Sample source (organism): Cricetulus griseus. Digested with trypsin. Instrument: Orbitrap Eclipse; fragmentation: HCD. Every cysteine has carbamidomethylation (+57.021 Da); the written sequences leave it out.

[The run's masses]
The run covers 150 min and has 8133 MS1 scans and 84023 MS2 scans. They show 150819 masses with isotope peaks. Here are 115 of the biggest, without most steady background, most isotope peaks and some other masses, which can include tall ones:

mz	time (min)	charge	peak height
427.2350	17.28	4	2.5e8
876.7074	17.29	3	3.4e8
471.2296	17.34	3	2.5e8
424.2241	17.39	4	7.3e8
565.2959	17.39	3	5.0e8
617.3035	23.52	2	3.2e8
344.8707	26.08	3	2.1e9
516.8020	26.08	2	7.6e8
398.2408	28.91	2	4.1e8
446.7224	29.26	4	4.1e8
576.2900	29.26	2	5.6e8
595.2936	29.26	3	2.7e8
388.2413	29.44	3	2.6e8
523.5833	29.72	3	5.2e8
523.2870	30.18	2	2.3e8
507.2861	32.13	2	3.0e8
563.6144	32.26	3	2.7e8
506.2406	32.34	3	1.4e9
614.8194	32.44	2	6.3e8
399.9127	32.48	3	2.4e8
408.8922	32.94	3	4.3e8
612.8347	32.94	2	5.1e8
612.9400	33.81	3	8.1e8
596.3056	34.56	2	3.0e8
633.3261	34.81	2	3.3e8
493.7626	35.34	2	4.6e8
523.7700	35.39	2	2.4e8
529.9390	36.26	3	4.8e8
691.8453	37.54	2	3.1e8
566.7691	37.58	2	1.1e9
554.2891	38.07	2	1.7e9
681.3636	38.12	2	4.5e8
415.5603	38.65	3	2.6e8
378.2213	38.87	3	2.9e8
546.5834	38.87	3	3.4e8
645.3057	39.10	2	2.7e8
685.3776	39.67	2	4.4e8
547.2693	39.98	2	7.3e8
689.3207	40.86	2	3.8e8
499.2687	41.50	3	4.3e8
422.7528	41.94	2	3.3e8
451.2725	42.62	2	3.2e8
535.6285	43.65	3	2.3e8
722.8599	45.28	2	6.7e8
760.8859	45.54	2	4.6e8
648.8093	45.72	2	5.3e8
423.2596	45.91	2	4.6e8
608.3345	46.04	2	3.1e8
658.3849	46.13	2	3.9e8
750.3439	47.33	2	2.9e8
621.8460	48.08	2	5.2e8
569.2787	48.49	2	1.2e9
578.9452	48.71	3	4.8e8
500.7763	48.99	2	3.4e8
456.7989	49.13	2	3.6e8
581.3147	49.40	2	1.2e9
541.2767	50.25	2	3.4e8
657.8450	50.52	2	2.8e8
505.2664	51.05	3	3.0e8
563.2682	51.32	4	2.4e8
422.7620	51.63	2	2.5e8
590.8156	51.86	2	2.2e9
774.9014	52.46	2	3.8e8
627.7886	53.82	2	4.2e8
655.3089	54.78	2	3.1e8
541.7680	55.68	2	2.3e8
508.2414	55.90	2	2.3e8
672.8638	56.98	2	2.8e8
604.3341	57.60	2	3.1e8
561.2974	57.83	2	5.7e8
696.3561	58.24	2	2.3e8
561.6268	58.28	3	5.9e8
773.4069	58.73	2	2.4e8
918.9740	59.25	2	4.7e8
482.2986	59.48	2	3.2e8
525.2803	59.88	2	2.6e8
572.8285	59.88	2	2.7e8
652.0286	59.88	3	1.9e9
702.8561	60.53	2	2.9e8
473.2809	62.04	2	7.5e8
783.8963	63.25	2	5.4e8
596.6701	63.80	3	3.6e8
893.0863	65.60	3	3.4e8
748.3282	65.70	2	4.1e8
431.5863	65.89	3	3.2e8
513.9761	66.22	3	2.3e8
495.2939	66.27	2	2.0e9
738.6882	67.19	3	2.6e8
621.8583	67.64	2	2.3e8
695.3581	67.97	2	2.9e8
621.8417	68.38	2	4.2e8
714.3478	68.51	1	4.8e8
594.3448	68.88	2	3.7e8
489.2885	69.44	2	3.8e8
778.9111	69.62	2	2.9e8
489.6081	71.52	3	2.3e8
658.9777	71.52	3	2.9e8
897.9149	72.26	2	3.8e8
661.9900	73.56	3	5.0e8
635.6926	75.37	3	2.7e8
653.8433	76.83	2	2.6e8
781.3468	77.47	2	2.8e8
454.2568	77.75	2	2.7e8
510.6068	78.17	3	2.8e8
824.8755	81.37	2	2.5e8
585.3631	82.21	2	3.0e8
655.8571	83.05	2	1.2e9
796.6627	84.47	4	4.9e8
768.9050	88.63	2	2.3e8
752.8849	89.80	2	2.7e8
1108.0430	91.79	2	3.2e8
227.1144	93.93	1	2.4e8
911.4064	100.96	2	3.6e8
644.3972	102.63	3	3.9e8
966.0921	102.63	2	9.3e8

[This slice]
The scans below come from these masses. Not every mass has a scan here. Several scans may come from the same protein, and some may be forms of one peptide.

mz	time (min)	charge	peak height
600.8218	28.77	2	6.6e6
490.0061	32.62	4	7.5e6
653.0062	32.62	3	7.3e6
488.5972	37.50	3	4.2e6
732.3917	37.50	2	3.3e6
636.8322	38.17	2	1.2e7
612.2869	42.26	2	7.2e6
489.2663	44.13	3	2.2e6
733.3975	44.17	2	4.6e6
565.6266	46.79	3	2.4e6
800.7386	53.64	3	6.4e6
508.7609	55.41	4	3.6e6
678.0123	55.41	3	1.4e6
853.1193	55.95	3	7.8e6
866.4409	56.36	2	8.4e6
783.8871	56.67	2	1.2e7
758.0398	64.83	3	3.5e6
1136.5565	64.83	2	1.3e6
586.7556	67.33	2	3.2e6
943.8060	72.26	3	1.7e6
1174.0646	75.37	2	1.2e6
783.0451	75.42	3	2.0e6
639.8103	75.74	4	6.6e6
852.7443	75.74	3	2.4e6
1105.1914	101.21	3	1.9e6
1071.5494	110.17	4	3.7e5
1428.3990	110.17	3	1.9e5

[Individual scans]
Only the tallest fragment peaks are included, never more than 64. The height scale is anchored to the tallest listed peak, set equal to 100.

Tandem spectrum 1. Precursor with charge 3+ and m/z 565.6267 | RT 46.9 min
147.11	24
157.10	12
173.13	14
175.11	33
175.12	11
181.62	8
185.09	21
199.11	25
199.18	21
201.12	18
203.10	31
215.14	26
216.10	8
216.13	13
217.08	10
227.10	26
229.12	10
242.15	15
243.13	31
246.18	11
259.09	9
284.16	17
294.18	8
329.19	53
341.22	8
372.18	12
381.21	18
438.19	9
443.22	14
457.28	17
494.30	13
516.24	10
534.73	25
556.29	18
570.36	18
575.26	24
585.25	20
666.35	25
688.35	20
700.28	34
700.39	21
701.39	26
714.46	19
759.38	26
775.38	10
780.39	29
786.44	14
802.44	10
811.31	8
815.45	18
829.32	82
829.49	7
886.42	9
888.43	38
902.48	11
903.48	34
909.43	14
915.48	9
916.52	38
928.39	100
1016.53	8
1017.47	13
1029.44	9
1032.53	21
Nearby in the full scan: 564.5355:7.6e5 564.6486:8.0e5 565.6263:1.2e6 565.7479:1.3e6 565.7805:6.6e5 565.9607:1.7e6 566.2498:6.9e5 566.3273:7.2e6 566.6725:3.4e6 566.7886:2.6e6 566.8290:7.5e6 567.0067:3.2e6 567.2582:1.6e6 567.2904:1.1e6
First choice: KISQLSEENGDLSFK
Match confidence: 0.99
Protein: Nuclear mitotic apparatus protein 1 isoform X2 (Numa1, A0A9J7JDF8)
Fragment assignments:
y1 147.11
y2 294.18
y3 381.21
b4 457.28
y4 494.30
b5 570.36
y6 666.35
y7 780.39
b7 786.44
y8 909.43
b8 915.48

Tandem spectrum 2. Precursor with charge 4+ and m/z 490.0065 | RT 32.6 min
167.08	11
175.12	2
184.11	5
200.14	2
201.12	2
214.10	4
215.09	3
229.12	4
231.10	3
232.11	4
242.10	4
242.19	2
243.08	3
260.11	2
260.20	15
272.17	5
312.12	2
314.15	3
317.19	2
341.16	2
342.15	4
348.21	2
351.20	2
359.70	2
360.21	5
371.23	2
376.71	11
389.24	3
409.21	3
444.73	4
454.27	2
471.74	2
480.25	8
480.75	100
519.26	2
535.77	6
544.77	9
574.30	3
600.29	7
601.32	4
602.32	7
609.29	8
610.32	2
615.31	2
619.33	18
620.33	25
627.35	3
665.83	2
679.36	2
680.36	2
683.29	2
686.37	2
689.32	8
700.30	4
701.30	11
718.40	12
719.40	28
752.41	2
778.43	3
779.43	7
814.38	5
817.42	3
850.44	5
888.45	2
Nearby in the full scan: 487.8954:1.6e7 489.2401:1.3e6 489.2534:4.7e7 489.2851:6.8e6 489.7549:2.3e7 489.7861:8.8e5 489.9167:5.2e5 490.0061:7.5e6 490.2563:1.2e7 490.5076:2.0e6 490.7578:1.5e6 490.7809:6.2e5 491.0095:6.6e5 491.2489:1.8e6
First choice: LKEQQLEEAAKDQEAAR
Match confidence: 0.99
Protein: Nuclear mitotic apparatus protein 1 isoform X2 (Numa1, A0A9J7JDF8)
Fragment assignments:
y1 175.12
b2 242.19
y3 317.19
b3 371.23
y7++ 409.21
y8++ 444.73
y9++ 480.25
y10-H2O++ 535.77
y10++ 544.77
y5 574.30
y11-H2O++ 600.29
y11++ 609.29
b5-NH3 610.32
y16+++ 615.31
b5 627.35
y12++ 665.83
y6 689.32
y7 817.42
y8 888.45

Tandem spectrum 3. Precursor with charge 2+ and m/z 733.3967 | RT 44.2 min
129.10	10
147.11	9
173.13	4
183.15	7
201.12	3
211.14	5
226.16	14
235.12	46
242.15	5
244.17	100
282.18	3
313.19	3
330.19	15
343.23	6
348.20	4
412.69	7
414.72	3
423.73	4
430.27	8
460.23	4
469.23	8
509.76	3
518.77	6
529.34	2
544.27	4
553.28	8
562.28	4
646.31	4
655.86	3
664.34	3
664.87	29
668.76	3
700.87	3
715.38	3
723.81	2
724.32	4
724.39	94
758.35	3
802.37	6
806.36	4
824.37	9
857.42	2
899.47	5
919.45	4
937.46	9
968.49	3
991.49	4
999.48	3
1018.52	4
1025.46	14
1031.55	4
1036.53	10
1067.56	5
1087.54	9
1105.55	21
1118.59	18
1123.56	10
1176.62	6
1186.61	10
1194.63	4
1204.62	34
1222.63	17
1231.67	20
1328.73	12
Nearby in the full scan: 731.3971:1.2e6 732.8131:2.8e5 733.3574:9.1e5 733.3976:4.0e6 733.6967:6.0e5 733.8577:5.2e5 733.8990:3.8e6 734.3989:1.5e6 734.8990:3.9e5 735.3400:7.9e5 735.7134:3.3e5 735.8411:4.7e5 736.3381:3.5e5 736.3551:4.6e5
First choice: HPLSTQCLVSVPK
Match confidence: 0.99
Protein: Nuclear mitotic apparatus protein 1 isoform X2 (Numa1, A0A9J7JDF8)
Fragment assignments:
y1-H2O 129.10
y1 147.11
int. LS-CO 173.13
int. PL-CO 183.15
int. LS 201.12
int. PL 211.14
y2-H2O 226.16
b2 235.12
y2 244.17
b3-H2O 330.19
y3 343.23
b3 348.20
b7++ 412.69
y4 430.27
b8-H2O++ 460.23
b8++ 469.23
b9-H2O++ 509.76
b9++ 518.77
y5 529.34
b10-H2O++ 553.28
b10++ 562.28
y12-H2O++ 655.86
b6 664.34
y12++ 664.87
parent-H2O++ 724.39
b7-H2O 806.36
b7 824.37
b8-H2O 919.45
b8 937.46
b9-H2O 1018.52
y9 1031.55
b9 1036.53
b10-H2O 1105.55
y10 1118.59
b10 1123.56
a11 1194.63
b11-H2O 1204.62
b11 1222.63
y11 1231.67
y12 1328.73

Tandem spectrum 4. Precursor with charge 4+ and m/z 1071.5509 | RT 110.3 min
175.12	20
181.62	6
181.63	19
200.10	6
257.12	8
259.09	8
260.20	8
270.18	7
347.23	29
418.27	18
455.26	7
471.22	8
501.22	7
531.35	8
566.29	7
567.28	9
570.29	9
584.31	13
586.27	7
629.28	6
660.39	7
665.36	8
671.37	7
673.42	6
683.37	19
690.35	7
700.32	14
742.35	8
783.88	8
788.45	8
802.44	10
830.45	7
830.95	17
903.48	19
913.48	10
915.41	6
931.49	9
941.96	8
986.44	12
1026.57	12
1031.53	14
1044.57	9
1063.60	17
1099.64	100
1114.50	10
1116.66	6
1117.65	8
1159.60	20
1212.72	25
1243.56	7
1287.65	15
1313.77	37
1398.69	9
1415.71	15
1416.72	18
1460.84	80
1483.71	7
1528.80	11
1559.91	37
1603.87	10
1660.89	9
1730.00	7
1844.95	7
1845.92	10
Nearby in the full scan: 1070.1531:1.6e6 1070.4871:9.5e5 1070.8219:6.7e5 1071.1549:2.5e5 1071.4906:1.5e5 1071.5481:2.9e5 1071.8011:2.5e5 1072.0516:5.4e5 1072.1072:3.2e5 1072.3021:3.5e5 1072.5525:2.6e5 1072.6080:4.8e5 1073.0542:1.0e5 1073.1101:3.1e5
First choice: EELEQASQAQGAQLTAQVASLTALNTTLQQQQDQELASLK
Match confidence: 0.99
Protein: Nuclear mitotic apparatus protein 1 isoform X2 (Numa1, A0A9J7JDF8)
Fragment assignments:
int. AQG 257.12
b2 259.09
y2 260.20
y3 347.23
y4 418.27
b4 501.22
y5 531.35
b5 629.28
y6 660.39
b6 700.32
y7 788.45
y8 903.48
b8 915.41
b9 986.44
y9 1031.53
b10 1114.50
y10 1159.60
y11 1287.65
y12-NH3 1398.69
y12 1415.71
y12 13C 1416.72
b14 1483.71
y13 1528.80
y16 1844.95

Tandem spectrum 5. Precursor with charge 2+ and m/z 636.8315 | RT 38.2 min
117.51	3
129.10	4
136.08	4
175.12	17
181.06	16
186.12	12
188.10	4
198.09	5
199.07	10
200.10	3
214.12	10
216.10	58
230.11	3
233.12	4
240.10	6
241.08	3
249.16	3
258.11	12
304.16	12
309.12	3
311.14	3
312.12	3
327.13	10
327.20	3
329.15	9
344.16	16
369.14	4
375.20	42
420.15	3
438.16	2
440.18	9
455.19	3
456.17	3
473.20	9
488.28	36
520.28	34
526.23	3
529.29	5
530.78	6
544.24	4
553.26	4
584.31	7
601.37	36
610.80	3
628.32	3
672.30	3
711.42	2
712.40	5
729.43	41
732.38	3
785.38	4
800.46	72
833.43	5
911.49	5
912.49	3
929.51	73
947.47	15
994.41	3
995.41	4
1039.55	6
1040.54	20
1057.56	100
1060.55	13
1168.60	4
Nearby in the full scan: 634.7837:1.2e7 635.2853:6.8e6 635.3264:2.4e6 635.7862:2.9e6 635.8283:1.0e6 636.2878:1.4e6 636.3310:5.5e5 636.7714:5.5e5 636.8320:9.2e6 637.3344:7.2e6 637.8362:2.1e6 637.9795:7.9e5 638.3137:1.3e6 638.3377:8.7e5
First choice: SQQEAQLLAER
Match confidence: 0.99
Protein: Nuclear mitotic apparatus protein 1 isoform X2 (Numa1, A0A9J7JDF8)
Fragment assignments:
y1 175.12
a2 188.10
b2-H2O 198.09
b2-NH3 199.07
int. AQ 200.10
b2 216.10
int. QE-CO 230.11
int. QE-H2O 240.10
int. QE 258.11
y2 304.16
int. QEA-H2O 311.14
b3-NH3 327.13
int. QEA 329.15
b3 344.16
y3 375.20
b4-H2O 455.19
b4-NH3 456.17
b4 473.20
y4 488.28
y9-H2O++ 520.28
b5-H2O 526.23
y9++ 529.29
b5 544.24
y10-H2O++ 584.31
y5 601.37
parent-NH3++ 628.32
b6 672.30
y6-H2O 711.42
y6-NH3 712.40
y6 729.43
b7 785.38
y7 800.46
y8-H2O 911.49
y8-NH3 912.49
y8 929.51
y9-H2O 1039.55
y9-NH3 1040.54
y9 1057.56
y10-NH3 1168.60

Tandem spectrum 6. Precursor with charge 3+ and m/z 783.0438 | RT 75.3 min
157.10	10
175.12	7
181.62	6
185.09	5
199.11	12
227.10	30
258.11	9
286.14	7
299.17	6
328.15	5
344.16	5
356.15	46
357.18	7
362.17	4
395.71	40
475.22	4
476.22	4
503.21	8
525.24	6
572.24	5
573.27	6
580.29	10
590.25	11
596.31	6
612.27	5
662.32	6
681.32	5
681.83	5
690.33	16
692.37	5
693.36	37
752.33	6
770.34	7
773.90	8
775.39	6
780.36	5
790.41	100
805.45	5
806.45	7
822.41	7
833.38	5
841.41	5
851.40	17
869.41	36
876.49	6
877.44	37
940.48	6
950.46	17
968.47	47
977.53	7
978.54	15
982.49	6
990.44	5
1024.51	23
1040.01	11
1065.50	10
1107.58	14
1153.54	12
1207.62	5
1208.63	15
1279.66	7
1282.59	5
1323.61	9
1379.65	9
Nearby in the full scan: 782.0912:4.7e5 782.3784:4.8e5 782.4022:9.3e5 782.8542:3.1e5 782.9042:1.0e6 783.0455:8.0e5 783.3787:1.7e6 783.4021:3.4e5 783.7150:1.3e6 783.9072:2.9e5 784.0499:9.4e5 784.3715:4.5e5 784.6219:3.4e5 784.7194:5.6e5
First choice: VPYTYSSAVPEEFSPPSYQAK
Match confidence: 0.99
Protein: Nuclear mitotic apparatus protein 1 isoform X2 (Numa1, A0A9J7JDF8)
Fragment assignments:
int. SP-CO 157.10
int. SP 185.09
int. PE-CO 199.11
int. PE 227.10
int. PYT-H2O 344.16
int. PEE 356.15
int. PYT 362.17
y7++ 395.71
int. PSYQ 476.22
int. PEEF 503.21
int. PYTY 525.24
int. PPSYQ 573.27
int. PEEFS 590.25
y5 596.31
int. PYTYS 612.27
y12-H2O++ 681.32
y12-H2O++ 13C 681.83
y12++ 690.33
y6 693.36
y14++ 775.39
b7-H2O 780.36
y7 790.41
a8 841.41
b8-H2O 851.40
b8 869.41
y8 877.44
a9 940.48
b9-H2O 950.46
b9 968.47
y9 1024.51
y11 1282.59
b12 1323.61
y12 1379.65

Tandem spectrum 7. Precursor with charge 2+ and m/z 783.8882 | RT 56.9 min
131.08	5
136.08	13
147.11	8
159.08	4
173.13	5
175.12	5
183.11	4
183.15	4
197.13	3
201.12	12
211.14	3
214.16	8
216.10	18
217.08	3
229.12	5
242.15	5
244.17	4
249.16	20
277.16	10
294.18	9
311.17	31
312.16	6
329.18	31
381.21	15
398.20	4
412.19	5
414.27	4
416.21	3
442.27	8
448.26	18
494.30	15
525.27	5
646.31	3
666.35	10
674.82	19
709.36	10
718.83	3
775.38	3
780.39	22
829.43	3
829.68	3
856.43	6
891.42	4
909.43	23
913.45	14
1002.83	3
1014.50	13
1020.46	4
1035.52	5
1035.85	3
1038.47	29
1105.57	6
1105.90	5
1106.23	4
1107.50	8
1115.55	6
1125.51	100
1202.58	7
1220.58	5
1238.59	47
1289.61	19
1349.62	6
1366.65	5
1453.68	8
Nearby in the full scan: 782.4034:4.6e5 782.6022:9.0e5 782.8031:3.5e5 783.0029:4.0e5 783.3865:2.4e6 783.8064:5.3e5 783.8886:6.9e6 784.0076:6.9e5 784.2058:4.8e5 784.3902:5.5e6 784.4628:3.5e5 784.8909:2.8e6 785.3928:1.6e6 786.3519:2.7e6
Relative to scan 1, this peptide measures about 128.10 Da lighter. The peaks in common include scan 1's y1, y2, y3, y4, y6, y7 and y8. Moved by the same mass: scan 1's b4 to 329.18 (b3 here), b5 to 442.27 (b4 here).
First choice: ISQLSEENGDLSFK
Match confidence: 0.99
Protein: Nuclear mitotic apparatus protein 1 isoform X2 (Numa1, A0A9J7JDF8)
Fragment assignments:
y1 147.11
a2 173.13
b2-H2O 183.11
b2 201.12
int. QL-CO 214.16
int. SQ 216.10
int. SE 217.08
int. DL 229.12
int. QL 242.15
y2-NH3 277.16
y2 294.18
b3-H2O 311.17
b3-NH3 312.16
b3 329.18
y3 381.21
a4 414.27
int. SQLS 416.21
b4 442.27
y4 494.30
y6 666.35
y12-H2O++ 674.82
y13-NH3++ 718.83
parent-NH3++ 775.38
y7 780.39
y8-H2O 891.42
y8 909.43
y9-H2O 1020.46
y9 1038.47
y10-H2O 1107.50
y10 1125.51
y11-H2O 1220.58
y11 1238.59
y12-NH3 1349.62
y12 1366.65
y13 1453.68
Apparently also in the isolation window: YLSSTTGFGTNYVR, charge 2, m/z 783.39; its peaks: y1 175.12, y6 709.36, y7 856.43, y8 913.45, y9 1014.50, y10 1115.55, y11 1202.58, y12 1289.61

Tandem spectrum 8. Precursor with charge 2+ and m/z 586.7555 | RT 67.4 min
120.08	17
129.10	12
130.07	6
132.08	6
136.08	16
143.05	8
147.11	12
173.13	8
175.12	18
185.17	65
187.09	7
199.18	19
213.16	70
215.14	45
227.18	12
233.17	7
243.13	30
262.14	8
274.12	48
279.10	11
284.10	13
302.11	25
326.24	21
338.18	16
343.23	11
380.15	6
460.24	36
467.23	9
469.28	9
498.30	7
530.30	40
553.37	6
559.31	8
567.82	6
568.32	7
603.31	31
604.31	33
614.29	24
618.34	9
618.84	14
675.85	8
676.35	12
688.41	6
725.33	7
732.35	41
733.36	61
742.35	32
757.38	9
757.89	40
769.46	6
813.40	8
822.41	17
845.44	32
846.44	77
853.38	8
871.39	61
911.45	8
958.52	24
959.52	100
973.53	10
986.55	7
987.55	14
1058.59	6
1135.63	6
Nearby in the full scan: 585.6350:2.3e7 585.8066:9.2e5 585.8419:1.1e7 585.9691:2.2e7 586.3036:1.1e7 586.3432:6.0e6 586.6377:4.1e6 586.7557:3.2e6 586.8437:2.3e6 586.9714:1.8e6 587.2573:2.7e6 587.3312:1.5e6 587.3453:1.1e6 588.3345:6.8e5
First choice: DWEQFEYR
Match confidence: 0.99
Protein: Nuclear mitotic apparatus protein 1 isoform X2 (Numa1, A0A9J7JDF8)
Fragment assignments:
immonium F 120.08
immonium Y 136.08
y1 175.12
a2 274.12
b2-H2O 284.10
b2 302.11
y2 338.18
y3 467.23
y4 614.29
y5-NH3 725.33
y5 742.35
y6-H2O 853.38
y6 871.39
Apparently also in the isolation window: LVILEGELER, charge 2, m/z 585.84; its peaks: b2 213.16, b3 326.24, y5 603.31, y6 732.35, y7 845.44, y8 958.52

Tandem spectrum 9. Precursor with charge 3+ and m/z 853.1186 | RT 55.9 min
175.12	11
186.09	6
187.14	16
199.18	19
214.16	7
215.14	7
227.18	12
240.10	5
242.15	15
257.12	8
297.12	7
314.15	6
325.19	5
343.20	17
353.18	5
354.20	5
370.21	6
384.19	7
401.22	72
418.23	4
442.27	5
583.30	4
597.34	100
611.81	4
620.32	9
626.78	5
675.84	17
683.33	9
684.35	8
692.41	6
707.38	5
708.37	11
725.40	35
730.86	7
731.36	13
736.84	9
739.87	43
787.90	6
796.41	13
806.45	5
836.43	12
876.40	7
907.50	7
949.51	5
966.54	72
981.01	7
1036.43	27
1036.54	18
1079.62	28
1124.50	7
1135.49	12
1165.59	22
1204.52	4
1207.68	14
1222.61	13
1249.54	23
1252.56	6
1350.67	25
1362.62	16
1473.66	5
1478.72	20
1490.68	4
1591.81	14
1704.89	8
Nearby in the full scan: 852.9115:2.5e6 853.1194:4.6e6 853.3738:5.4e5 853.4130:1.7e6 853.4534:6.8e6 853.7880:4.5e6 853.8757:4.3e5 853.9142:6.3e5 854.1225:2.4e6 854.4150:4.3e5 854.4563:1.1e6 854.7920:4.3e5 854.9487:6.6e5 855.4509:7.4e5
First choice: IINTIHNTEEGQQILQQPVPER
Match confidence: 0.99
Protein: Nuclear mitotic apparatus protein 1 isoform X2 (Numa1, A0A9J7JDF8)
Fragment assignments:
y1 175.12
int. GQ 186.09
int. TI-CO 187.14
a2 199.18
int. QI-CO 214.16
int. TI 215.14
b2 227.18
int. QI 242.15
int. QQ 257.12
int. GQQ 314.15
int. QPV 325.19
y6-H2O++ 354.20
int. QQI 370.21
y3-NH3 384.19
y3 401.22
y7-H2O++ 418.23
b4 442.27
b10++ 583.30
y5 597.34
b11++ 611.81
b12++ 675.84
b6 692.41
y6-H2O 707.38
y6-NH3 708.37
y6 725.40
b13-H2O++ 730.86
b13-NH3++ 731.36
b13++ 739.87
b14-NH3++ 787.90
b14++ 796.41
b7 806.45
y7-NH3 836.43
b8 907.50
y8-NH3 949.51
y8 966.54
b17++ 981.01
b9 1036.54
y9 1079.62
b10 1165.59
y10 1207.68
b11 1222.61
b12 1350.67
b13 1478.72
b14 1591.81
b15 1704.89

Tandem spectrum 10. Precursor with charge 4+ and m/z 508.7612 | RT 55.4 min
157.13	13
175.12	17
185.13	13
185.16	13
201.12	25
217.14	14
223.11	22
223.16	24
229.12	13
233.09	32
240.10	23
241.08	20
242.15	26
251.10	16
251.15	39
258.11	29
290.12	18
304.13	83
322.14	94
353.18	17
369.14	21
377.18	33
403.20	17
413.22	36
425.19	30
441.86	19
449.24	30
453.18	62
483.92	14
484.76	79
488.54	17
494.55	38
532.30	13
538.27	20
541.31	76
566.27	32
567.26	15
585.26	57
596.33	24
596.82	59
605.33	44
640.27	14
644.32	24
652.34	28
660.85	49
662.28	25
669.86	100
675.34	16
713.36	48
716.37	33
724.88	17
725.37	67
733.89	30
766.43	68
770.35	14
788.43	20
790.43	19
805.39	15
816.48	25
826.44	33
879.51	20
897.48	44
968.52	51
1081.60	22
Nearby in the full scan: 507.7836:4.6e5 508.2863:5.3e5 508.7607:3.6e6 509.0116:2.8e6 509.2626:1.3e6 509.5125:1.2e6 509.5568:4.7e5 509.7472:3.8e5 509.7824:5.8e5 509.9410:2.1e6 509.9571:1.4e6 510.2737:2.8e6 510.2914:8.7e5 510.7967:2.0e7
First choice: YSAMIQEQLAALKGDHEK
Match confidence: 0.99
Protein: a variant or close relative of Nuclear mitotic apparatus protein 1 isoform X2 (Numa1, A0A9J7JDF8)
Fragment assignments:
int. LA-CO 157.13
int. LA 185.13
a2 223.11
b2-H2O 233.09
int. QE-H2O 240.10
int. IQ 242.15
b2 251.10
int. QE 258.11
int. SAM 290.12
b3-H2O 304.13
b3 322.14
int. SAMI 403.20
y3 413.22
a4 425.19
y8++ 449.24
b4 453.18
y9++ 484.76
y10-H2O++ 532.30
a5 538.27
y10++ 541.31
b5 566.27
y5-H2O 567.26
y5 585.26
y11-H2O++ 596.33
y11-NH3++ 596.82
y11++ 605.33
y12-H2O++ 660.85
y12++ 669.86
y6 713.36
y13-H2O++ 724.88
y13-NH3++ 725.37
y13++ 733.89
y14++ 790.43
y7 826.44
y8 897.48
y9 968.52
y10 1081.60

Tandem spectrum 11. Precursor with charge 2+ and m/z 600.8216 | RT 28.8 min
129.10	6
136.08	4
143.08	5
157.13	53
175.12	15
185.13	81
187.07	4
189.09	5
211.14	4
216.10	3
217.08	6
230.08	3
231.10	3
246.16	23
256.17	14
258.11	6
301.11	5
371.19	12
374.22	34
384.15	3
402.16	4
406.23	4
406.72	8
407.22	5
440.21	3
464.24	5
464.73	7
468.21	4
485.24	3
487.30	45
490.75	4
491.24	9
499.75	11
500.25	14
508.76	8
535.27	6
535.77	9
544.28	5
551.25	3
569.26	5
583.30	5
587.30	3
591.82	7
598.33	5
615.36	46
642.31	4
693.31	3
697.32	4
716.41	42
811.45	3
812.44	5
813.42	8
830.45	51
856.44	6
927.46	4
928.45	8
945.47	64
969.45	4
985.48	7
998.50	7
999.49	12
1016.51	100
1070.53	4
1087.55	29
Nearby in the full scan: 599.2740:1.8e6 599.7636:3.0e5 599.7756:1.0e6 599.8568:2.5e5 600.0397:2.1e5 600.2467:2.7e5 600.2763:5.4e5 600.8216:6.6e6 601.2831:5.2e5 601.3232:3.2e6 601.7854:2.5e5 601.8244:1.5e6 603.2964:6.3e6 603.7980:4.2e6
First choice: LAADNTQLQAR
Match confidence: 0.99
Protein: Nuclear mitotic apparatus protein 1 isoform X2 (Numa1, A0A9J7JDF8)
Fragment assignments:
int. AA 143.08
a2 157.13
y1 175.12
b2 185.13
int. AD 187.07
int. NT 216.10
int. DN 230.08
y2 246.16
b3 256.17
int. AAD 258.11
int. ADN 301.11
b4 371.19
y3 374.22
int. ADNT 402.16
y7-H2O++ 406.72
y7-NH3++ 407.22
y8-H2O++ 464.24
y8-NH3++ 464.73
b5-NH3 468.21
b5 485.24
y4 487.30
y9-H2O++ 499.75
y9-NH3++ 500.25
y9++ 508.76
y10-H2O++ 535.27
y10-NH3++ 535.77
y10++ 544.28
b6-NH3 569.26
parent-H2O++ 591.82
y5-NH3 598.33
y5 615.36
b7-NH3 697.32
y6 716.41
y7-H2O 812.44
y7-NH3 813.42
y7 830.45
y8-H2O 927.46
y8-NH3 928.45
y8 945.47
y9-H2O 998.50
y9-NH3 999.49
y9 1016.51
y10-NH3 1070.53
y10 1087.55

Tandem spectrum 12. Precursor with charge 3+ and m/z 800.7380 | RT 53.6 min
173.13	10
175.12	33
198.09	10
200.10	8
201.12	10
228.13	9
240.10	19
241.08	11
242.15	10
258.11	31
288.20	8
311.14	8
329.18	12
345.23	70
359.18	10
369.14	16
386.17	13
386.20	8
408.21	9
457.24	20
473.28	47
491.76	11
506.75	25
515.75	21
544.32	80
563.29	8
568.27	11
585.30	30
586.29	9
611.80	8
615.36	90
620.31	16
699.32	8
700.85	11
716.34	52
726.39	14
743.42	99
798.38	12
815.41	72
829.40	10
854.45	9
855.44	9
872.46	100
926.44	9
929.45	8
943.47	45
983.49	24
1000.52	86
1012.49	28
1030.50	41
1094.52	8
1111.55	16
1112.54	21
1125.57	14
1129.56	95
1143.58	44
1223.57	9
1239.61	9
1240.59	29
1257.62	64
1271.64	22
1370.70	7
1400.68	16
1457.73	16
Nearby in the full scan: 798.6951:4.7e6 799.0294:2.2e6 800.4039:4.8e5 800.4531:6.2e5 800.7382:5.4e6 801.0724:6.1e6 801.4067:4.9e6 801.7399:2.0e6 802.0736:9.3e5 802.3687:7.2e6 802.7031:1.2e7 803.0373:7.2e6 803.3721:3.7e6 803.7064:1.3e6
First choice: KEQAQMVQSLQEQEQAAQGLR
Match confidence: 0.99
Protein: Nuclear mitotic apparatus protein 1 isoform X2 (Numa1, A0A9J7JDF8)
Fragment assignments:
int. SL-CO 173.13
y1 175.12
int. QA 200.10
int. SL 201.12
int. VQ 228.13
int. EQ-H2O 240.10
int. LQ 242.15
int. EQ 258.11
y2 288.20
int. QSL 329.18
y3 345.23
int. QMV 359.18
int. QEQ 386.17
b3 386.20
b7++ 408.21
b4 457.24
y4 473.28
y9-H2O++ 491.76
b9-H2O++ 506.75
b9++ 515.75
y5 544.32
b10-H2O++ 563.29
b5-NH3 568.27
b5 585.30
y6 615.36
y11-H2O++ 620.31
b6-NH3 699.32
b12++ 700.85
b6 716.34
y7-NH3 726.39
y7 743.42
b7-NH3 798.38
b7 815.41
b14++ 829.40
y8-H2O 854.45
y8-NH3 855.44
y8 872.46
b8-NH3 926.44
b8 943.47
y9-NH3 983.49
y9 1000.52
b9-H2O 1012.49
b9 1030.50
y10-H2O 1111.55
y10-NH3 1112.54
b10-H2O 1125.57
y10 1129.56
b10 1143.58
y11-H2O 1239.61
y11-NH3 1240.59
y11 1257.62
b11 1271.64
y12 1370.70
b12 1400.68
y13 1457.73

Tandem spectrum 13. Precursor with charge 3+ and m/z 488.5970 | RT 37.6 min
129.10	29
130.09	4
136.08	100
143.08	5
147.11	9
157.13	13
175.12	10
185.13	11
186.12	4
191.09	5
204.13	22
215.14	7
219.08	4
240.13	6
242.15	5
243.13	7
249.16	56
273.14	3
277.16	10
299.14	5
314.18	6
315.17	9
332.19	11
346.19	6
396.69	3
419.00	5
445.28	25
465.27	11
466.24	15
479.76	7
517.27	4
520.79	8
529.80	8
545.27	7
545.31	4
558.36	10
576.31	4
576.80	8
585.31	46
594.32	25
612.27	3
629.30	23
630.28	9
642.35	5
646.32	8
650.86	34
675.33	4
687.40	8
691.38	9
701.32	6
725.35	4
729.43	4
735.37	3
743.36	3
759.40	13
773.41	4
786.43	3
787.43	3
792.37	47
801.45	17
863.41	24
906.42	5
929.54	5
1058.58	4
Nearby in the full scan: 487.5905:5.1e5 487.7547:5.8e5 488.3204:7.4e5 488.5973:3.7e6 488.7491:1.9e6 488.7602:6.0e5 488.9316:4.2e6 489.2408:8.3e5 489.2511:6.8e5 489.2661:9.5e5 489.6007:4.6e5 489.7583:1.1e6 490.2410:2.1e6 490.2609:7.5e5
First choice: YLEEKNEILQGK
Match confidence: 0.99
Protein: Nuclear mitotic apparatus protein 1 isoform X2 (Numa1, A0A9J7JDF8)
Fragment assignments:
y1-H2O 129.10
y1-NH3 130.09
immonium Y 136.08
y1 147.11
y2-H2O 186.12
y2 204.13
int. LE-CO 215.14
int. LQ 242.15
int. LE 243.13
a2 249.16
b2 277.16
y3-H2O 314.18
y3-NH3 315.17
y3 332.19
y4 445.28
y8++ 465.27
y9-H2O++ 520.79
y9++ 529.80
y5 558.36
y10-H2O++ 585.31
y10++ 594.32
y11-NH3++ 642.35
y11++ 650.86
y6 687.40
y7 801.45
b7 906.42
y8 929.54
y9 1058.58

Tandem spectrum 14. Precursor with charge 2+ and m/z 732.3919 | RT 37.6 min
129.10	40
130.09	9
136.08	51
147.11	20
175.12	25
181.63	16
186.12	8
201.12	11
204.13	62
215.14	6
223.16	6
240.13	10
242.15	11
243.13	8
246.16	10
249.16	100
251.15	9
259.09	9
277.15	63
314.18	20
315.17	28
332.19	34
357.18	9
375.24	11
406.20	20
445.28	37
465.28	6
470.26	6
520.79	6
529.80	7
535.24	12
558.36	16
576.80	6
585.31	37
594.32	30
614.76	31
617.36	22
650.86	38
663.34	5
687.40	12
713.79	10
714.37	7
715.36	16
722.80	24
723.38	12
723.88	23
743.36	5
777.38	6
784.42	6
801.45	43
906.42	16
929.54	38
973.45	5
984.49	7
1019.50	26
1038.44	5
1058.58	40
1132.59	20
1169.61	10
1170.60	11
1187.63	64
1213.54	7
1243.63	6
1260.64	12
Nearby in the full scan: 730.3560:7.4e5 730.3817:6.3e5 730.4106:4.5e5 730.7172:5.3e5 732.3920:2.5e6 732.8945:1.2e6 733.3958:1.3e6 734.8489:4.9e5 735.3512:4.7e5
The same neutral mass as scan 13, at another charge and at about the same time. Recurring here: scan 13's y6, y7, y8, y8++, y9, y9++, y10++ and y11++.
First choice: YLEEKNEILQGK
Match confidence: 0.99
Protein: Nuclear mitotic apparatus protein 1 isoform X2 (Numa1, A0A9J7JDF8)
Fragment assignments:
y1-H2O 129.10
y1-NH3 130.09
immonium Y 136.08
y1 147.11
y2-H2O 186.12
y2 204.13
int. LE-CO 215.14
int. LQ 242.15
int. LE 243.13
a2 249.16
int. EE 259.09
b2 277.15
y3-H2O 314.18
y3-NH3 315.17
y3 332.19
int. NEI 357.18
b3 406.20
y4 445.28
y8++ 465.28
int. NEIL 470.26
y9-H2O++ 520.79
y9++ 529.80
b4 535.24
y5 558.36
y10-H2O++ 585.31
y10++ 594.32
y11++ 650.86
b5 663.34
y6 687.40
parent-H2O++ 723.38
parent-NH3++ 723.88
b6 777.38
y7-NH3 784.42
y7 801.45
b7 906.42
y8 929.54
b8 1019.50
y9 1058.58
b9 1132.59
y10-H2O 1169.61
y10-NH3 1170.60
y10 1187.63
b10-NH3 1243.63
b10 1260.64

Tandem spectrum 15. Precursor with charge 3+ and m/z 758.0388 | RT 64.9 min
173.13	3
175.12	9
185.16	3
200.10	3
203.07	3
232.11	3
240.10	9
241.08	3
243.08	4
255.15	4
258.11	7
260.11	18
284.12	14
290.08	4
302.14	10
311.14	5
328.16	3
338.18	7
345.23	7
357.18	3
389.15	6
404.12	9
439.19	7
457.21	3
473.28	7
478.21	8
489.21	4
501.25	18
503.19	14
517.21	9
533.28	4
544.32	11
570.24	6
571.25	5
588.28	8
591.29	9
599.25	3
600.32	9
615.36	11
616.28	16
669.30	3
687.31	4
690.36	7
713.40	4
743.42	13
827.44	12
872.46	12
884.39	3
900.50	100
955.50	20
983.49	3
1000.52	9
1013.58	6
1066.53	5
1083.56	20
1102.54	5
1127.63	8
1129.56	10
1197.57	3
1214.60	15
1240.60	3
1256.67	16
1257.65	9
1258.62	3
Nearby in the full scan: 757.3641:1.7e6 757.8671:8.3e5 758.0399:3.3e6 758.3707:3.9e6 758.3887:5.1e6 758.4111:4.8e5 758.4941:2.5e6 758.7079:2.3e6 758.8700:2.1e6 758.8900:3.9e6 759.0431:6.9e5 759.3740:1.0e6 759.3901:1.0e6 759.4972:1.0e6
Relative to scan 12, this peptide measures about 128.10 Da lighter. The peaks in common include scan 12's y3, y4, y5, y6, y7, y8, y9 and y10. Shifted by that mass: scan 12's b3 to 258.11 (b2 here), b5 to 457.21 (b4 here), b7 to 687.31 (b6 here).
First choice: EQAQMVQSLQEQEQAAQGLR
Match confidence: 0.99
Protein: Nuclear mitotic apparatus protein 1 isoform X2 (Numa1, A0A9J7JDF8)
Fragment assignments:
y1 175.12
b2-H2O 240.10
b2-NH3 241.08
b2 258.11
b3-H2O 311.14
int. QAQ 328.16
y3 345.23
b4-H2O 439.19
b4 457.21
y4 473.28
y5 544.32
b5-H2O 570.24
y6 615.36
b6-H2O 669.30
b6 687.31
y7 743.42
y8 872.46
b8-H2O 884.39
y9-NH3 983.49
y9 1000.52
y10 1129.56
y11-NH3 1240.60
Apparently also in the isolation window: DSVMQQNLVYYR, charge 2, m/z 758.37; its peaks: b2 203.07, b3 302.14, y2 338.18, y3 501.25, y4 600.32, y5 713.40, y6 827.44, y7 955.50, y8 1083.56, y9 1214.60

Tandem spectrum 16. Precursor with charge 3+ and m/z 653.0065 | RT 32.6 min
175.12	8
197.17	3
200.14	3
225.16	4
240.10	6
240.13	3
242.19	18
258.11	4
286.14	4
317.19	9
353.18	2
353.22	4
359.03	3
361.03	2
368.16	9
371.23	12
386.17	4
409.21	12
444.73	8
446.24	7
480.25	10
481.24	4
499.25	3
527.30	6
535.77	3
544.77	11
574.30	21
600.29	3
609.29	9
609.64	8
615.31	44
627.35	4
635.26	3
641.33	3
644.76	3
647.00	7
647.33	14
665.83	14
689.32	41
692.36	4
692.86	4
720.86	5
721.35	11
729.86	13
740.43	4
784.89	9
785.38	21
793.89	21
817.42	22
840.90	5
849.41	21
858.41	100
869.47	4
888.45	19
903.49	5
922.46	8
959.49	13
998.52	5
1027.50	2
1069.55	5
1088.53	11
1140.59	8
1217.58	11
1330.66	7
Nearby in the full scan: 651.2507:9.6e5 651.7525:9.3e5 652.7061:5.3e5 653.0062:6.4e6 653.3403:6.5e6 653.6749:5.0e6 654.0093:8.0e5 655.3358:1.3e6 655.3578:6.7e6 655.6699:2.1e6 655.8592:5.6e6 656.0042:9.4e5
Same neutral mass as scan 2, in a different charge state and at about the same time. The peaks in common include scan 2's y7++, y8, y8++, y9++, y10++, y11++, y12++ and y16+++.
First choice: LKEQQLEEAAKDQEAAR
Match confidence: 0.99
Protein: Nuclear mitotic apparatus protein 1 isoform X2 (Numa1, A0A9J7JDF8)
Fragment assignments:
y1 175.12
int. AK 200.14
b2-NH3 225.16
int. EQ-H2O 240.10
b2 242.19
int. EQ 258.11
y3 317.19
b3-H2O 353.22
int. EQQ-H2O 368.16
b3 371.23
int. EQQ 386.17
y7++ 409.21
y8++ 444.73
y4 446.24
y9++ 480.25
int. EQQL 499.25
y10-H2O++ 535.77
y10++ 544.77
y5 574.30
y11-H2O++ 600.29
y11++ 609.29
y16+++ 615.31
b5 627.35
parent-H2O+++ 647.00
parent-NH3+++ 647.33
y12++ 665.83
y6 689.32
b12++ 692.36
b12++ 13C 692.86
y13-H2O++ 720.86
y13-NH3++ 721.35
y13++ 729.86
b6 740.43
y14-H2O++ 784.89
y14-NH3++ 785.38
y14++ 793.89
y7 817.42
y15-H2O++ 849.41
y15++ 858.41
b7 869.47
y8 888.45
y16++ 922.46
y9 959.49
b8 998.52
b9 1069.55
y10 1088.53
b10 1140.59
y11 1217.58
y12 1330.66

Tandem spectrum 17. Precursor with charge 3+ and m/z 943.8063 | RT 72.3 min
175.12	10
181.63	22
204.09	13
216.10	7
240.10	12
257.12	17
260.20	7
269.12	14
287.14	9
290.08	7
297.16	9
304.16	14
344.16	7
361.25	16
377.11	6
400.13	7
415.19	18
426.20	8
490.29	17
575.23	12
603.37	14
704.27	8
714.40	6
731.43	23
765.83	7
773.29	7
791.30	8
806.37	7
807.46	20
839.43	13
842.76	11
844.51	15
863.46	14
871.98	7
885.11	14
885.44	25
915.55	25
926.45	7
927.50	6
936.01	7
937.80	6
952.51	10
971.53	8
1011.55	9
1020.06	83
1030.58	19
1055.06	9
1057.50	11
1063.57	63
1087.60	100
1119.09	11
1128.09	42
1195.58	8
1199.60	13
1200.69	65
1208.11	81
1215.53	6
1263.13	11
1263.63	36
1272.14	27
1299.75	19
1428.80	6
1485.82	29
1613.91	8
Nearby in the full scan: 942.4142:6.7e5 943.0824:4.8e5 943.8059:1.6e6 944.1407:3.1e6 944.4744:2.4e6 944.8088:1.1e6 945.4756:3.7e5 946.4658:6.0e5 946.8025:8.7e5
First choice: ASQQCESPAQEKGEVLGDALQLETLK
Match confidence: 0.99
Protein: Nuclear mitotic apparatus protein 1 isoform X2 (Numa1, A0A9J7JDF8)
Fragment assignments:
int. SQ 216.10
int. QQ 257.12
y2 260.20
b3-H2O 269.12
b3 287.14
int. CE 290.08
int. PAQ 297.16
int. SQQ 344.16
y3 361.25
int. CES 377.11
b4 415.19
int. PAQE 426.20
y4 490.29
b5 575.23
y5 603.37
b6 704.27
y6-NH3 714.40
y6 731.43
b14++ 765.83
b7-H2O 773.29
b7 791.30
b15-H2O++ 806.37
y15++ 807.46
y7 844.51
y16++ 871.98
y8 915.55
y17-NH3++ 927.50
y17++ 936.01
parent-H2O+++ 937.80
y18++ 971.53
y19-NH3++ 1011.55
y19++ 1020.06
y9 1030.58
y20-NH3++ 1055.06
y20++ 1063.57
y10 1087.60
y21-H2O++ 1119.09
y21++ 1128.09
y22-NH3++ 1199.60
y11 1200.69
y22++ 1208.11
y23-H2O++ 1263.13
y23-NH3++ 1263.63
y23++ 1272.14
y12 1299.75
y13 1428.80
y14 1485.82
y15 1613.91

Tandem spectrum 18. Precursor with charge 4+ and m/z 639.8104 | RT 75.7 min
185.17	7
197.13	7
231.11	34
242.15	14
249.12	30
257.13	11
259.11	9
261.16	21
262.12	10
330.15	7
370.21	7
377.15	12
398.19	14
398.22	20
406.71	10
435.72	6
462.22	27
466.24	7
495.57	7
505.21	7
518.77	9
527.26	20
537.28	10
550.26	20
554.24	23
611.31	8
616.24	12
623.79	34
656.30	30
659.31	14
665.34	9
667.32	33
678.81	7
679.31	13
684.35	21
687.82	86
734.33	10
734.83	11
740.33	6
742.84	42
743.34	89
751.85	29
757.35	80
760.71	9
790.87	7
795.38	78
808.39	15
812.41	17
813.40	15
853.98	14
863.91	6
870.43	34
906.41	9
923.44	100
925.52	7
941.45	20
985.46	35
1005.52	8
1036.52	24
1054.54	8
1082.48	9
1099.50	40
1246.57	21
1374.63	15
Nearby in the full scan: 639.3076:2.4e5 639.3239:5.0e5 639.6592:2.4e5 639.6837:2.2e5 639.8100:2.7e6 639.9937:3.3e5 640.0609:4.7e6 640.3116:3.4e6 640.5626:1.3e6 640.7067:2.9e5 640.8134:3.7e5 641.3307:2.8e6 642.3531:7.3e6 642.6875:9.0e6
First choice: EFASHLQQLQGAFNDLTEEHNK
Match confidence: 0.99
Protein: Nuclear mitotic apparatus protein 1 isoform X2 (Numa1, A0A9J7JDF8)
Fragment assignments:
int. LQ 242.15
a2 249.12
int. QQ 257.13
b2-H2O 259.11
y2 261.16
int. FN 262.12
b3-H2O 330.15
int. LQQ 370.21
int. FND 377.15
b7-H2O++ 398.19
y3 398.22
y7++ 435.72
b8-H2O++ 462.22
int. SHLQ 466.24
b9-H2O++ 518.77
y4 527.26
y9++ 550.26
b5-H2O 554.24
b11-H2O++ 611.31
y10++ 623.79
y5 656.30
y11++ 659.31
b6-H2O 667.32
y12-H2O++ 678.81
y12-NH3++ 679.31
y12++ 687.82
y6-NH3 740.33
y13-H2O++ 742.84
y13-NH3++ 743.34
y13++ 751.85
y6 757.35
y20+++ 760.71
b7-H2O 795.38
y14++ 808.39
b7 813.40
y15-NH3++ 863.91
y7 870.43
b8-H2O 923.44
b8 941.45
y8 985.46
b9-H2O 1036.52
b9 1054.54
y9-NH3 1082.48
y9 1099.50
y10 1246.57
y12 1374.63

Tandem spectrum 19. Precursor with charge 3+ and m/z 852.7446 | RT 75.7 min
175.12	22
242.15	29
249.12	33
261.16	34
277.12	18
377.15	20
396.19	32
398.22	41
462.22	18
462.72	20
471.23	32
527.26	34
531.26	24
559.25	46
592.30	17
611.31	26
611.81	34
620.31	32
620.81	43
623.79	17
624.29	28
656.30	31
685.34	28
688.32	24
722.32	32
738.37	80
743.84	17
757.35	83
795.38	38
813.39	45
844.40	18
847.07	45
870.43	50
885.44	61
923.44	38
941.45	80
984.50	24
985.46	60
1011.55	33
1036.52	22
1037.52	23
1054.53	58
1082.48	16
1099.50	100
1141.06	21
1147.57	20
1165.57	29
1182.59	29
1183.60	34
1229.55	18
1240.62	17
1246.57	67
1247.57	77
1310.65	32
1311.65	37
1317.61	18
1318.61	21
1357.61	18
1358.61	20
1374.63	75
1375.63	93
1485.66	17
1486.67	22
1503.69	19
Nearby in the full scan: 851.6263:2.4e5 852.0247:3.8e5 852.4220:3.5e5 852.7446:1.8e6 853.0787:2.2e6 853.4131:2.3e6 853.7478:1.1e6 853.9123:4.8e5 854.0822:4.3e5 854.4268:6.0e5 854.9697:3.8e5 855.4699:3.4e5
Same neutral mass as scan 18, at another charge and at about the same time. Shared peaks include that scan's y5, y6, y7, y8, y9, y10, y10++ and y12.
First choice: EFASHLQQLQGAFNDLTEEHNK
Match confidence: 0.99
Protein: Nuclear mitotic apparatus protein 1 isoform X2 (Numa1, A0A9J7JDF8)
Fragment assignments:
int. LQ 242.15
a2 249.12
y2 261.16
b2 277.12
int. FND 377.15
y3 398.22
b8-H2O++ 462.22
b8-H2O++ 13C 462.72
b8++ 471.23
y4 527.26
b11-H2O++ 611.31
b11-H2O++ 13C 611.81
b11++ 620.31
b11++ 13C 620.81
y10++ 623.79
y5 656.30
b6 685.34
y6 757.35
b7-H2O 795.38
b7 813.39
parent-NH3+++ 847.07
y7 870.43
b8-H2O 923.44
b8 941.45
y8 985.46
b9-H2O 1036.52
b9-H2O 13C 1037.52
b9 1054.53
y9-NH3 1082.48
y9 1099.50
b10-NH3 1165.57
b10 1182.59
b10 13C 1183.60
y10-NH3 1229.55
y10 1246.57
y10 13C 1247.57
b12 1310.65
b12 13C 1311.65
y11 1317.61
y11 13C 1318.61
y12-NH3 1357.61
y12-NH3 13C 1358.61
y12 1374.63
y12 13C 1375.63
y13-NH3 1485.66
y13-NH3 13C 1486.67

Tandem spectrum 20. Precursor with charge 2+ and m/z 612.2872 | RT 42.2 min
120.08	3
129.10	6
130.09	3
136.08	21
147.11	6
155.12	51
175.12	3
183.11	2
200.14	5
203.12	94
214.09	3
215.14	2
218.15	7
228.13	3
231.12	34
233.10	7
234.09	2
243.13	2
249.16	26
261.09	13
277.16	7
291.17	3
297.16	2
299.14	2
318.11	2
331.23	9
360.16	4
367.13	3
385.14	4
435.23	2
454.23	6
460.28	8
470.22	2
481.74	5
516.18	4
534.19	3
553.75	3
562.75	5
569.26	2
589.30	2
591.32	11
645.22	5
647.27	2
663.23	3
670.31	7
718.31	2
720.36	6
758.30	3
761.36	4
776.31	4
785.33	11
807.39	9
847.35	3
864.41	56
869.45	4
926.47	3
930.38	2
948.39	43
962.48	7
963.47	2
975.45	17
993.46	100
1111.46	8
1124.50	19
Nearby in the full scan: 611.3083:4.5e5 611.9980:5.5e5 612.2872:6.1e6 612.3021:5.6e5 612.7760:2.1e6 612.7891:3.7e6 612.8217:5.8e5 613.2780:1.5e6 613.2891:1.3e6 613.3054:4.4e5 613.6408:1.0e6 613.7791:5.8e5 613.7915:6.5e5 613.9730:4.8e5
First choice: VMEGSEMELAK
Match confidence: 0.99
Protein: Nuclear mitotic apparatus protein 1 isoform X2 (Numa1, A0A9J7JDF8)
Fragment assignments:
y1-H2O 129.10
y1-NH3 130.09
y1 147.11
y2-H2O 200.14
a2 203.12
int. EL-CO 215.14
y2 218.15
b2 231.12
int. ME-CO 233.10
int. EL 243.13
int. ME 261.09
int. MEG 318.11
y3 331.23
b3 360.16
y4 460.28
y10-H2O++ 553.75
y10++ 562.75
y5 591.32
y6 720.36
y7 807.39
y8 864.41
y9-H2O 975.45
y9 993.46
y10 1124.50
Apparently also in the isolation window: LYYDTDYGSK, charge 2, m/z 612.78; its peaks: b2 277.16, y3 291.17, y4 454.23, y5 569.26, y6 670.31, y7 785.33, y8 948.39, y9 1111.46

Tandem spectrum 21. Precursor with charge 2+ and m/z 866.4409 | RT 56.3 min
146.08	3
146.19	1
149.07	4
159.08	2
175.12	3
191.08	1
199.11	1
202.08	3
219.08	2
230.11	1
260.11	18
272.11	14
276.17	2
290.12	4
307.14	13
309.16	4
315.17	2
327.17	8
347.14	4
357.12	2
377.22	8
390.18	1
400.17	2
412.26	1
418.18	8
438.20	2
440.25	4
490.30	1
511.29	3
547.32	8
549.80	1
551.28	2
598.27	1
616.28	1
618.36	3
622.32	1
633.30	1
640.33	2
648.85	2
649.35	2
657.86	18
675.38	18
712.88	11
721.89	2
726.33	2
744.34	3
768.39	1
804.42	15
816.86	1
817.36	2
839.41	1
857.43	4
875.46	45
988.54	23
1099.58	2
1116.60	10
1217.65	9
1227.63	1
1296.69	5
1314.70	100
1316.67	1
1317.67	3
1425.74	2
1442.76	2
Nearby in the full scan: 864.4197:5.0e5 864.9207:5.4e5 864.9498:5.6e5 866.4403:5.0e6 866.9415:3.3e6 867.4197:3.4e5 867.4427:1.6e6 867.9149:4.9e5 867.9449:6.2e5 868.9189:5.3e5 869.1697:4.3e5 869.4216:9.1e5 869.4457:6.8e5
First choice: ASMQPTQIAEGAGITTR
Match confidence: 0.99
Protein: a variant or close relative of Nuclear mitotic apparatus protein 1 isoform X2 (Numa1, A0A9J7JDF8)
Fragment assignments:
b2 159.08
y1 175.12
int. SM-CO 191.08
int. PT 199.11
int. SM 219.08
int. TQ 230.11
int. MQ 260.11
b3-H2O 272.11
y2 276.17
b3 290.12
int. QPT-H2O 309.16
int. QPT 327.17
int. SMQ 347.14
y3 377.22
a4 390.18
b4-H2O 400.17
b4 418.18
int. PTQI 440.25
y4 490.30
int. PTQIA 511.29
y5 547.32
y11-H2O++ 549.80
b6-H2O 598.27
b6 616.28
y6 618.36
int. PTQIAE 640.33
y13-H2O++ 648.85
y13-NH3++ 649.35
y13++ 657.86
y7 675.38
y14-H2O++ 712.88
y14++ 721.89
b7-H2O 726.33
b7 744.34
y8 804.42
b8-H2O 839.41
b8 857.43
y9 875.46
y10 988.54
y11-NH3 1099.58
y11 1116.60
y12 1217.65
y13-H2O 1296.69
y13 1314.70
y14-NH3 1425.74
y14 1442.76

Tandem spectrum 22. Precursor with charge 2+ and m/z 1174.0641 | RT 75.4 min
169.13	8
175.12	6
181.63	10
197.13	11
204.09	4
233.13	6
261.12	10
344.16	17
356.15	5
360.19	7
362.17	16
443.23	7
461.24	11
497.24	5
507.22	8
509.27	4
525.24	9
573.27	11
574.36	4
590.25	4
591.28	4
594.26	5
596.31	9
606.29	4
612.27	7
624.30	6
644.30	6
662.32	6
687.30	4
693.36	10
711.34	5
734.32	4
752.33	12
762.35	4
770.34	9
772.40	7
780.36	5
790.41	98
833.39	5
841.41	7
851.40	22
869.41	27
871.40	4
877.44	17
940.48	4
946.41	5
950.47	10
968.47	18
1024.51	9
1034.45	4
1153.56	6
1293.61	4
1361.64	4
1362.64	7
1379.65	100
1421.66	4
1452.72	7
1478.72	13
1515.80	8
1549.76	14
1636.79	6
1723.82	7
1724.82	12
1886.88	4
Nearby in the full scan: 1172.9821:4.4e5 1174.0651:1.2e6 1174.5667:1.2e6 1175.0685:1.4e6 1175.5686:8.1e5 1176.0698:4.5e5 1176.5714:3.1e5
Same neutral mass as scan 6, at another charge and at about the same time. Shared peaks include that scan's b8, b9, y5, y6, y7, y8, y9 and y12.
First choice: VPYTYSSAVPEEFSPPSYQAK
Match confidence: 0.99
Protein: Nuclear mitotic apparatus protein 1 isoform X2 (Numa1, A0A9J7JDF8)
Fragment assignments:
a2 169.13
b2 197.13
int. PY-CO 233.13
int. PY 261.12
int. PYT-H2O 344.16
int. PEE 356.15
b3 360.19
int. PYT 362.17
b4-H2O 443.23
b4 461.24
y4 509.27
int. PYTY 525.24
int. PPSYQ 573.27
int. PEEFS 590.25
y5 596.31
b5-H2O 606.29
int. PYTYS 612.27
b5 624.30
int. PPSYQA 644.30
int. PEEFSP 687.30
y6 693.36
b6 711.34
y7-H2O 772.40
b7-H2O 780.36
y7 790.41
a8 841.41
b8-H2O 851.40
b8 869.41
y8 877.44
a9 940.48
b9-H2O 950.47
b9 968.47
y9 1024.51
y10 1153.56
y12-H2O 1361.64
y12 1379.65
y13 1478.72
y14 1549.76
y15 1636.79
y16 1723.82
y16 13C 1724.82
y17 1886.88

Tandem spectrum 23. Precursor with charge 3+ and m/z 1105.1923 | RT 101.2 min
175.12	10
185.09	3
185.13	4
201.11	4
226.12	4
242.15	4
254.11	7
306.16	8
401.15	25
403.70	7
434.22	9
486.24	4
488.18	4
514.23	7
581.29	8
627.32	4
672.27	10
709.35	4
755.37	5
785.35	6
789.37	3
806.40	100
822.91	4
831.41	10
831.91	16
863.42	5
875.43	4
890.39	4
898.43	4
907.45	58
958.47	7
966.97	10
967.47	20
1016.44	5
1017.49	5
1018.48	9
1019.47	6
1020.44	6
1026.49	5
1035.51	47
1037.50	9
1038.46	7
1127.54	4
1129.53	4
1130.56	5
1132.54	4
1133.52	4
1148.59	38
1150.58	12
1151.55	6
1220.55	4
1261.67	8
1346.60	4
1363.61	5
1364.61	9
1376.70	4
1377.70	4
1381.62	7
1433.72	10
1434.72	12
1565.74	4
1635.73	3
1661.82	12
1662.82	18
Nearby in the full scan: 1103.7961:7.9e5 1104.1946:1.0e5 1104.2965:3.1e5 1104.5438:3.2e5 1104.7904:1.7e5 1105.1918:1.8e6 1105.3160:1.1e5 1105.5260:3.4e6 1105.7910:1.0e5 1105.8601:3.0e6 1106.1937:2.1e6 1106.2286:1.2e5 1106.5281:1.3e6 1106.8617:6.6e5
First choice: IASSSSENNFLSGSPSSPMGDILQTPQFQMR
Match confidence: 0.99
Protein: Nuclear mitotic apparatus protein 1 isoform X2 (Numa1, A0A9J7JDF8)
Fragment assignments:
y1 175.12
int. SP 185.09
b2 185.13
int. PQ 226.12
int. LQ 242.15
y2 306.16
int. PMGD 401.15
y6++ 403.70
y3 434.22
int. PMGDI 514.23
y4 581.29
int. PMGDIL 627.32
y5 709.35
y6-NH3 789.37
y6 806.40
y14-NH3++ 822.91
y14++ 831.41
y14++ 13C 831.91
b9 890.39
y7 907.45
y17-NH3++ 958.47
y17++ 966.97
y17++ 13C 967.47
y8-H2O 1017.49
y8-NH3 1018.48
b10-NH3 1020.44
y8 1035.51
y9 1148.59
b12-NH3 1220.55
y10 1261.67
b14-H2O 1363.61
b14-NH3 1364.61
y11 1376.70
y11 13C 1377.70
b14 1381.62
y12 1433.72
y12 13C 1434.72
y14 1661.82
y14 13C 1662.82

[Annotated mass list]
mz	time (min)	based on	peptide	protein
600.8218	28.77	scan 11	LAADNTQLQAR	Numa1
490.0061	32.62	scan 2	LKEQQLEEAAKDQEAAR	Numa1
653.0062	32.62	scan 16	LKEQQLEEAAKDQEAAR	Numa1
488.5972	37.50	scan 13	YLEEKNEILQGK	Numa1
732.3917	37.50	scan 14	YLEEKNEILQGK	Numa1
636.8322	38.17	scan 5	SQQEAQLLAER	Numa1
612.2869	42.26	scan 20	VMEGSEMELAK	Numa1
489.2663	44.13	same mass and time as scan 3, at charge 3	HPLSTQCLVSVPK	Numa1
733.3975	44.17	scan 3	HPLSTQCLVSVPK	Numa1
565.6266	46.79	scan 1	KISQLSEENGDLSFK	Numa1
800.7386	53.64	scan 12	KEQAQMVQSLQEQEQAAQGLR	Numa1
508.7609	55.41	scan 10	YSAMIQEQLAALKGDHEK	a variant or close relative of Numa1
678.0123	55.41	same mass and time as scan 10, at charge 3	YSAMIQEQLAALKGDHEK	a variant or close relative of Numa1
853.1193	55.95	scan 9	IINTIHNTEEGQQILQQPVPER	Numa1
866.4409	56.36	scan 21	ASMQPTQIAEGAGITTR	a variant or close relative of Numa1
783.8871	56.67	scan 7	ISQLSEENGDLSFK	Numa1
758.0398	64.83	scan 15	EQAQMVQSLQEQEQAAQGLR	Numa1
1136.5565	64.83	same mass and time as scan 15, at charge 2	EQAQMVQSLQEQEQAAQGLR	Numa1
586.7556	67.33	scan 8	DWEQFEYR	Numa1
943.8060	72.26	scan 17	ASQQCESPAQEKGEVLGDALQLETLK	Numa1
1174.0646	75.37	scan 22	VPYTYSSAVPEEFSPPSYQAK	Numa1
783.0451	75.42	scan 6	VPYTYSSAVPEEFSPPSYQAK	Numa1
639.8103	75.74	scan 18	EFASHLQQLQGAFNDLTEEHNK	Numa1
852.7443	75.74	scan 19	EFASHLQQLQGAFNDLTEEHNK	Numa1
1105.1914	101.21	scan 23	IASSSSENNFLSGSPSSPMGDILQTPQFQMR	Numa1
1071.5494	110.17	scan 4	EELEQASQAQGAQLTAQVASLTALNTTLQQQQDQELASLK	Numa1
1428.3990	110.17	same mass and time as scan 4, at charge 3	EELEQASQAQGAQLTAQVASLTALNTTLQQQQDQELASLK	Numa1

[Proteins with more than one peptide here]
- Scans 1, 2, 3, 4, 5, 6, 7, 8, 9, 10, 11, 12, 13, 14, 15, 16, 17, 18, 19, 20, 21, 22 and 23: 19 peptides of Nuclear mitotic apparatus protein 1 isoform X2 (Numa1, A0A9J7JDF8) or of its close relatives.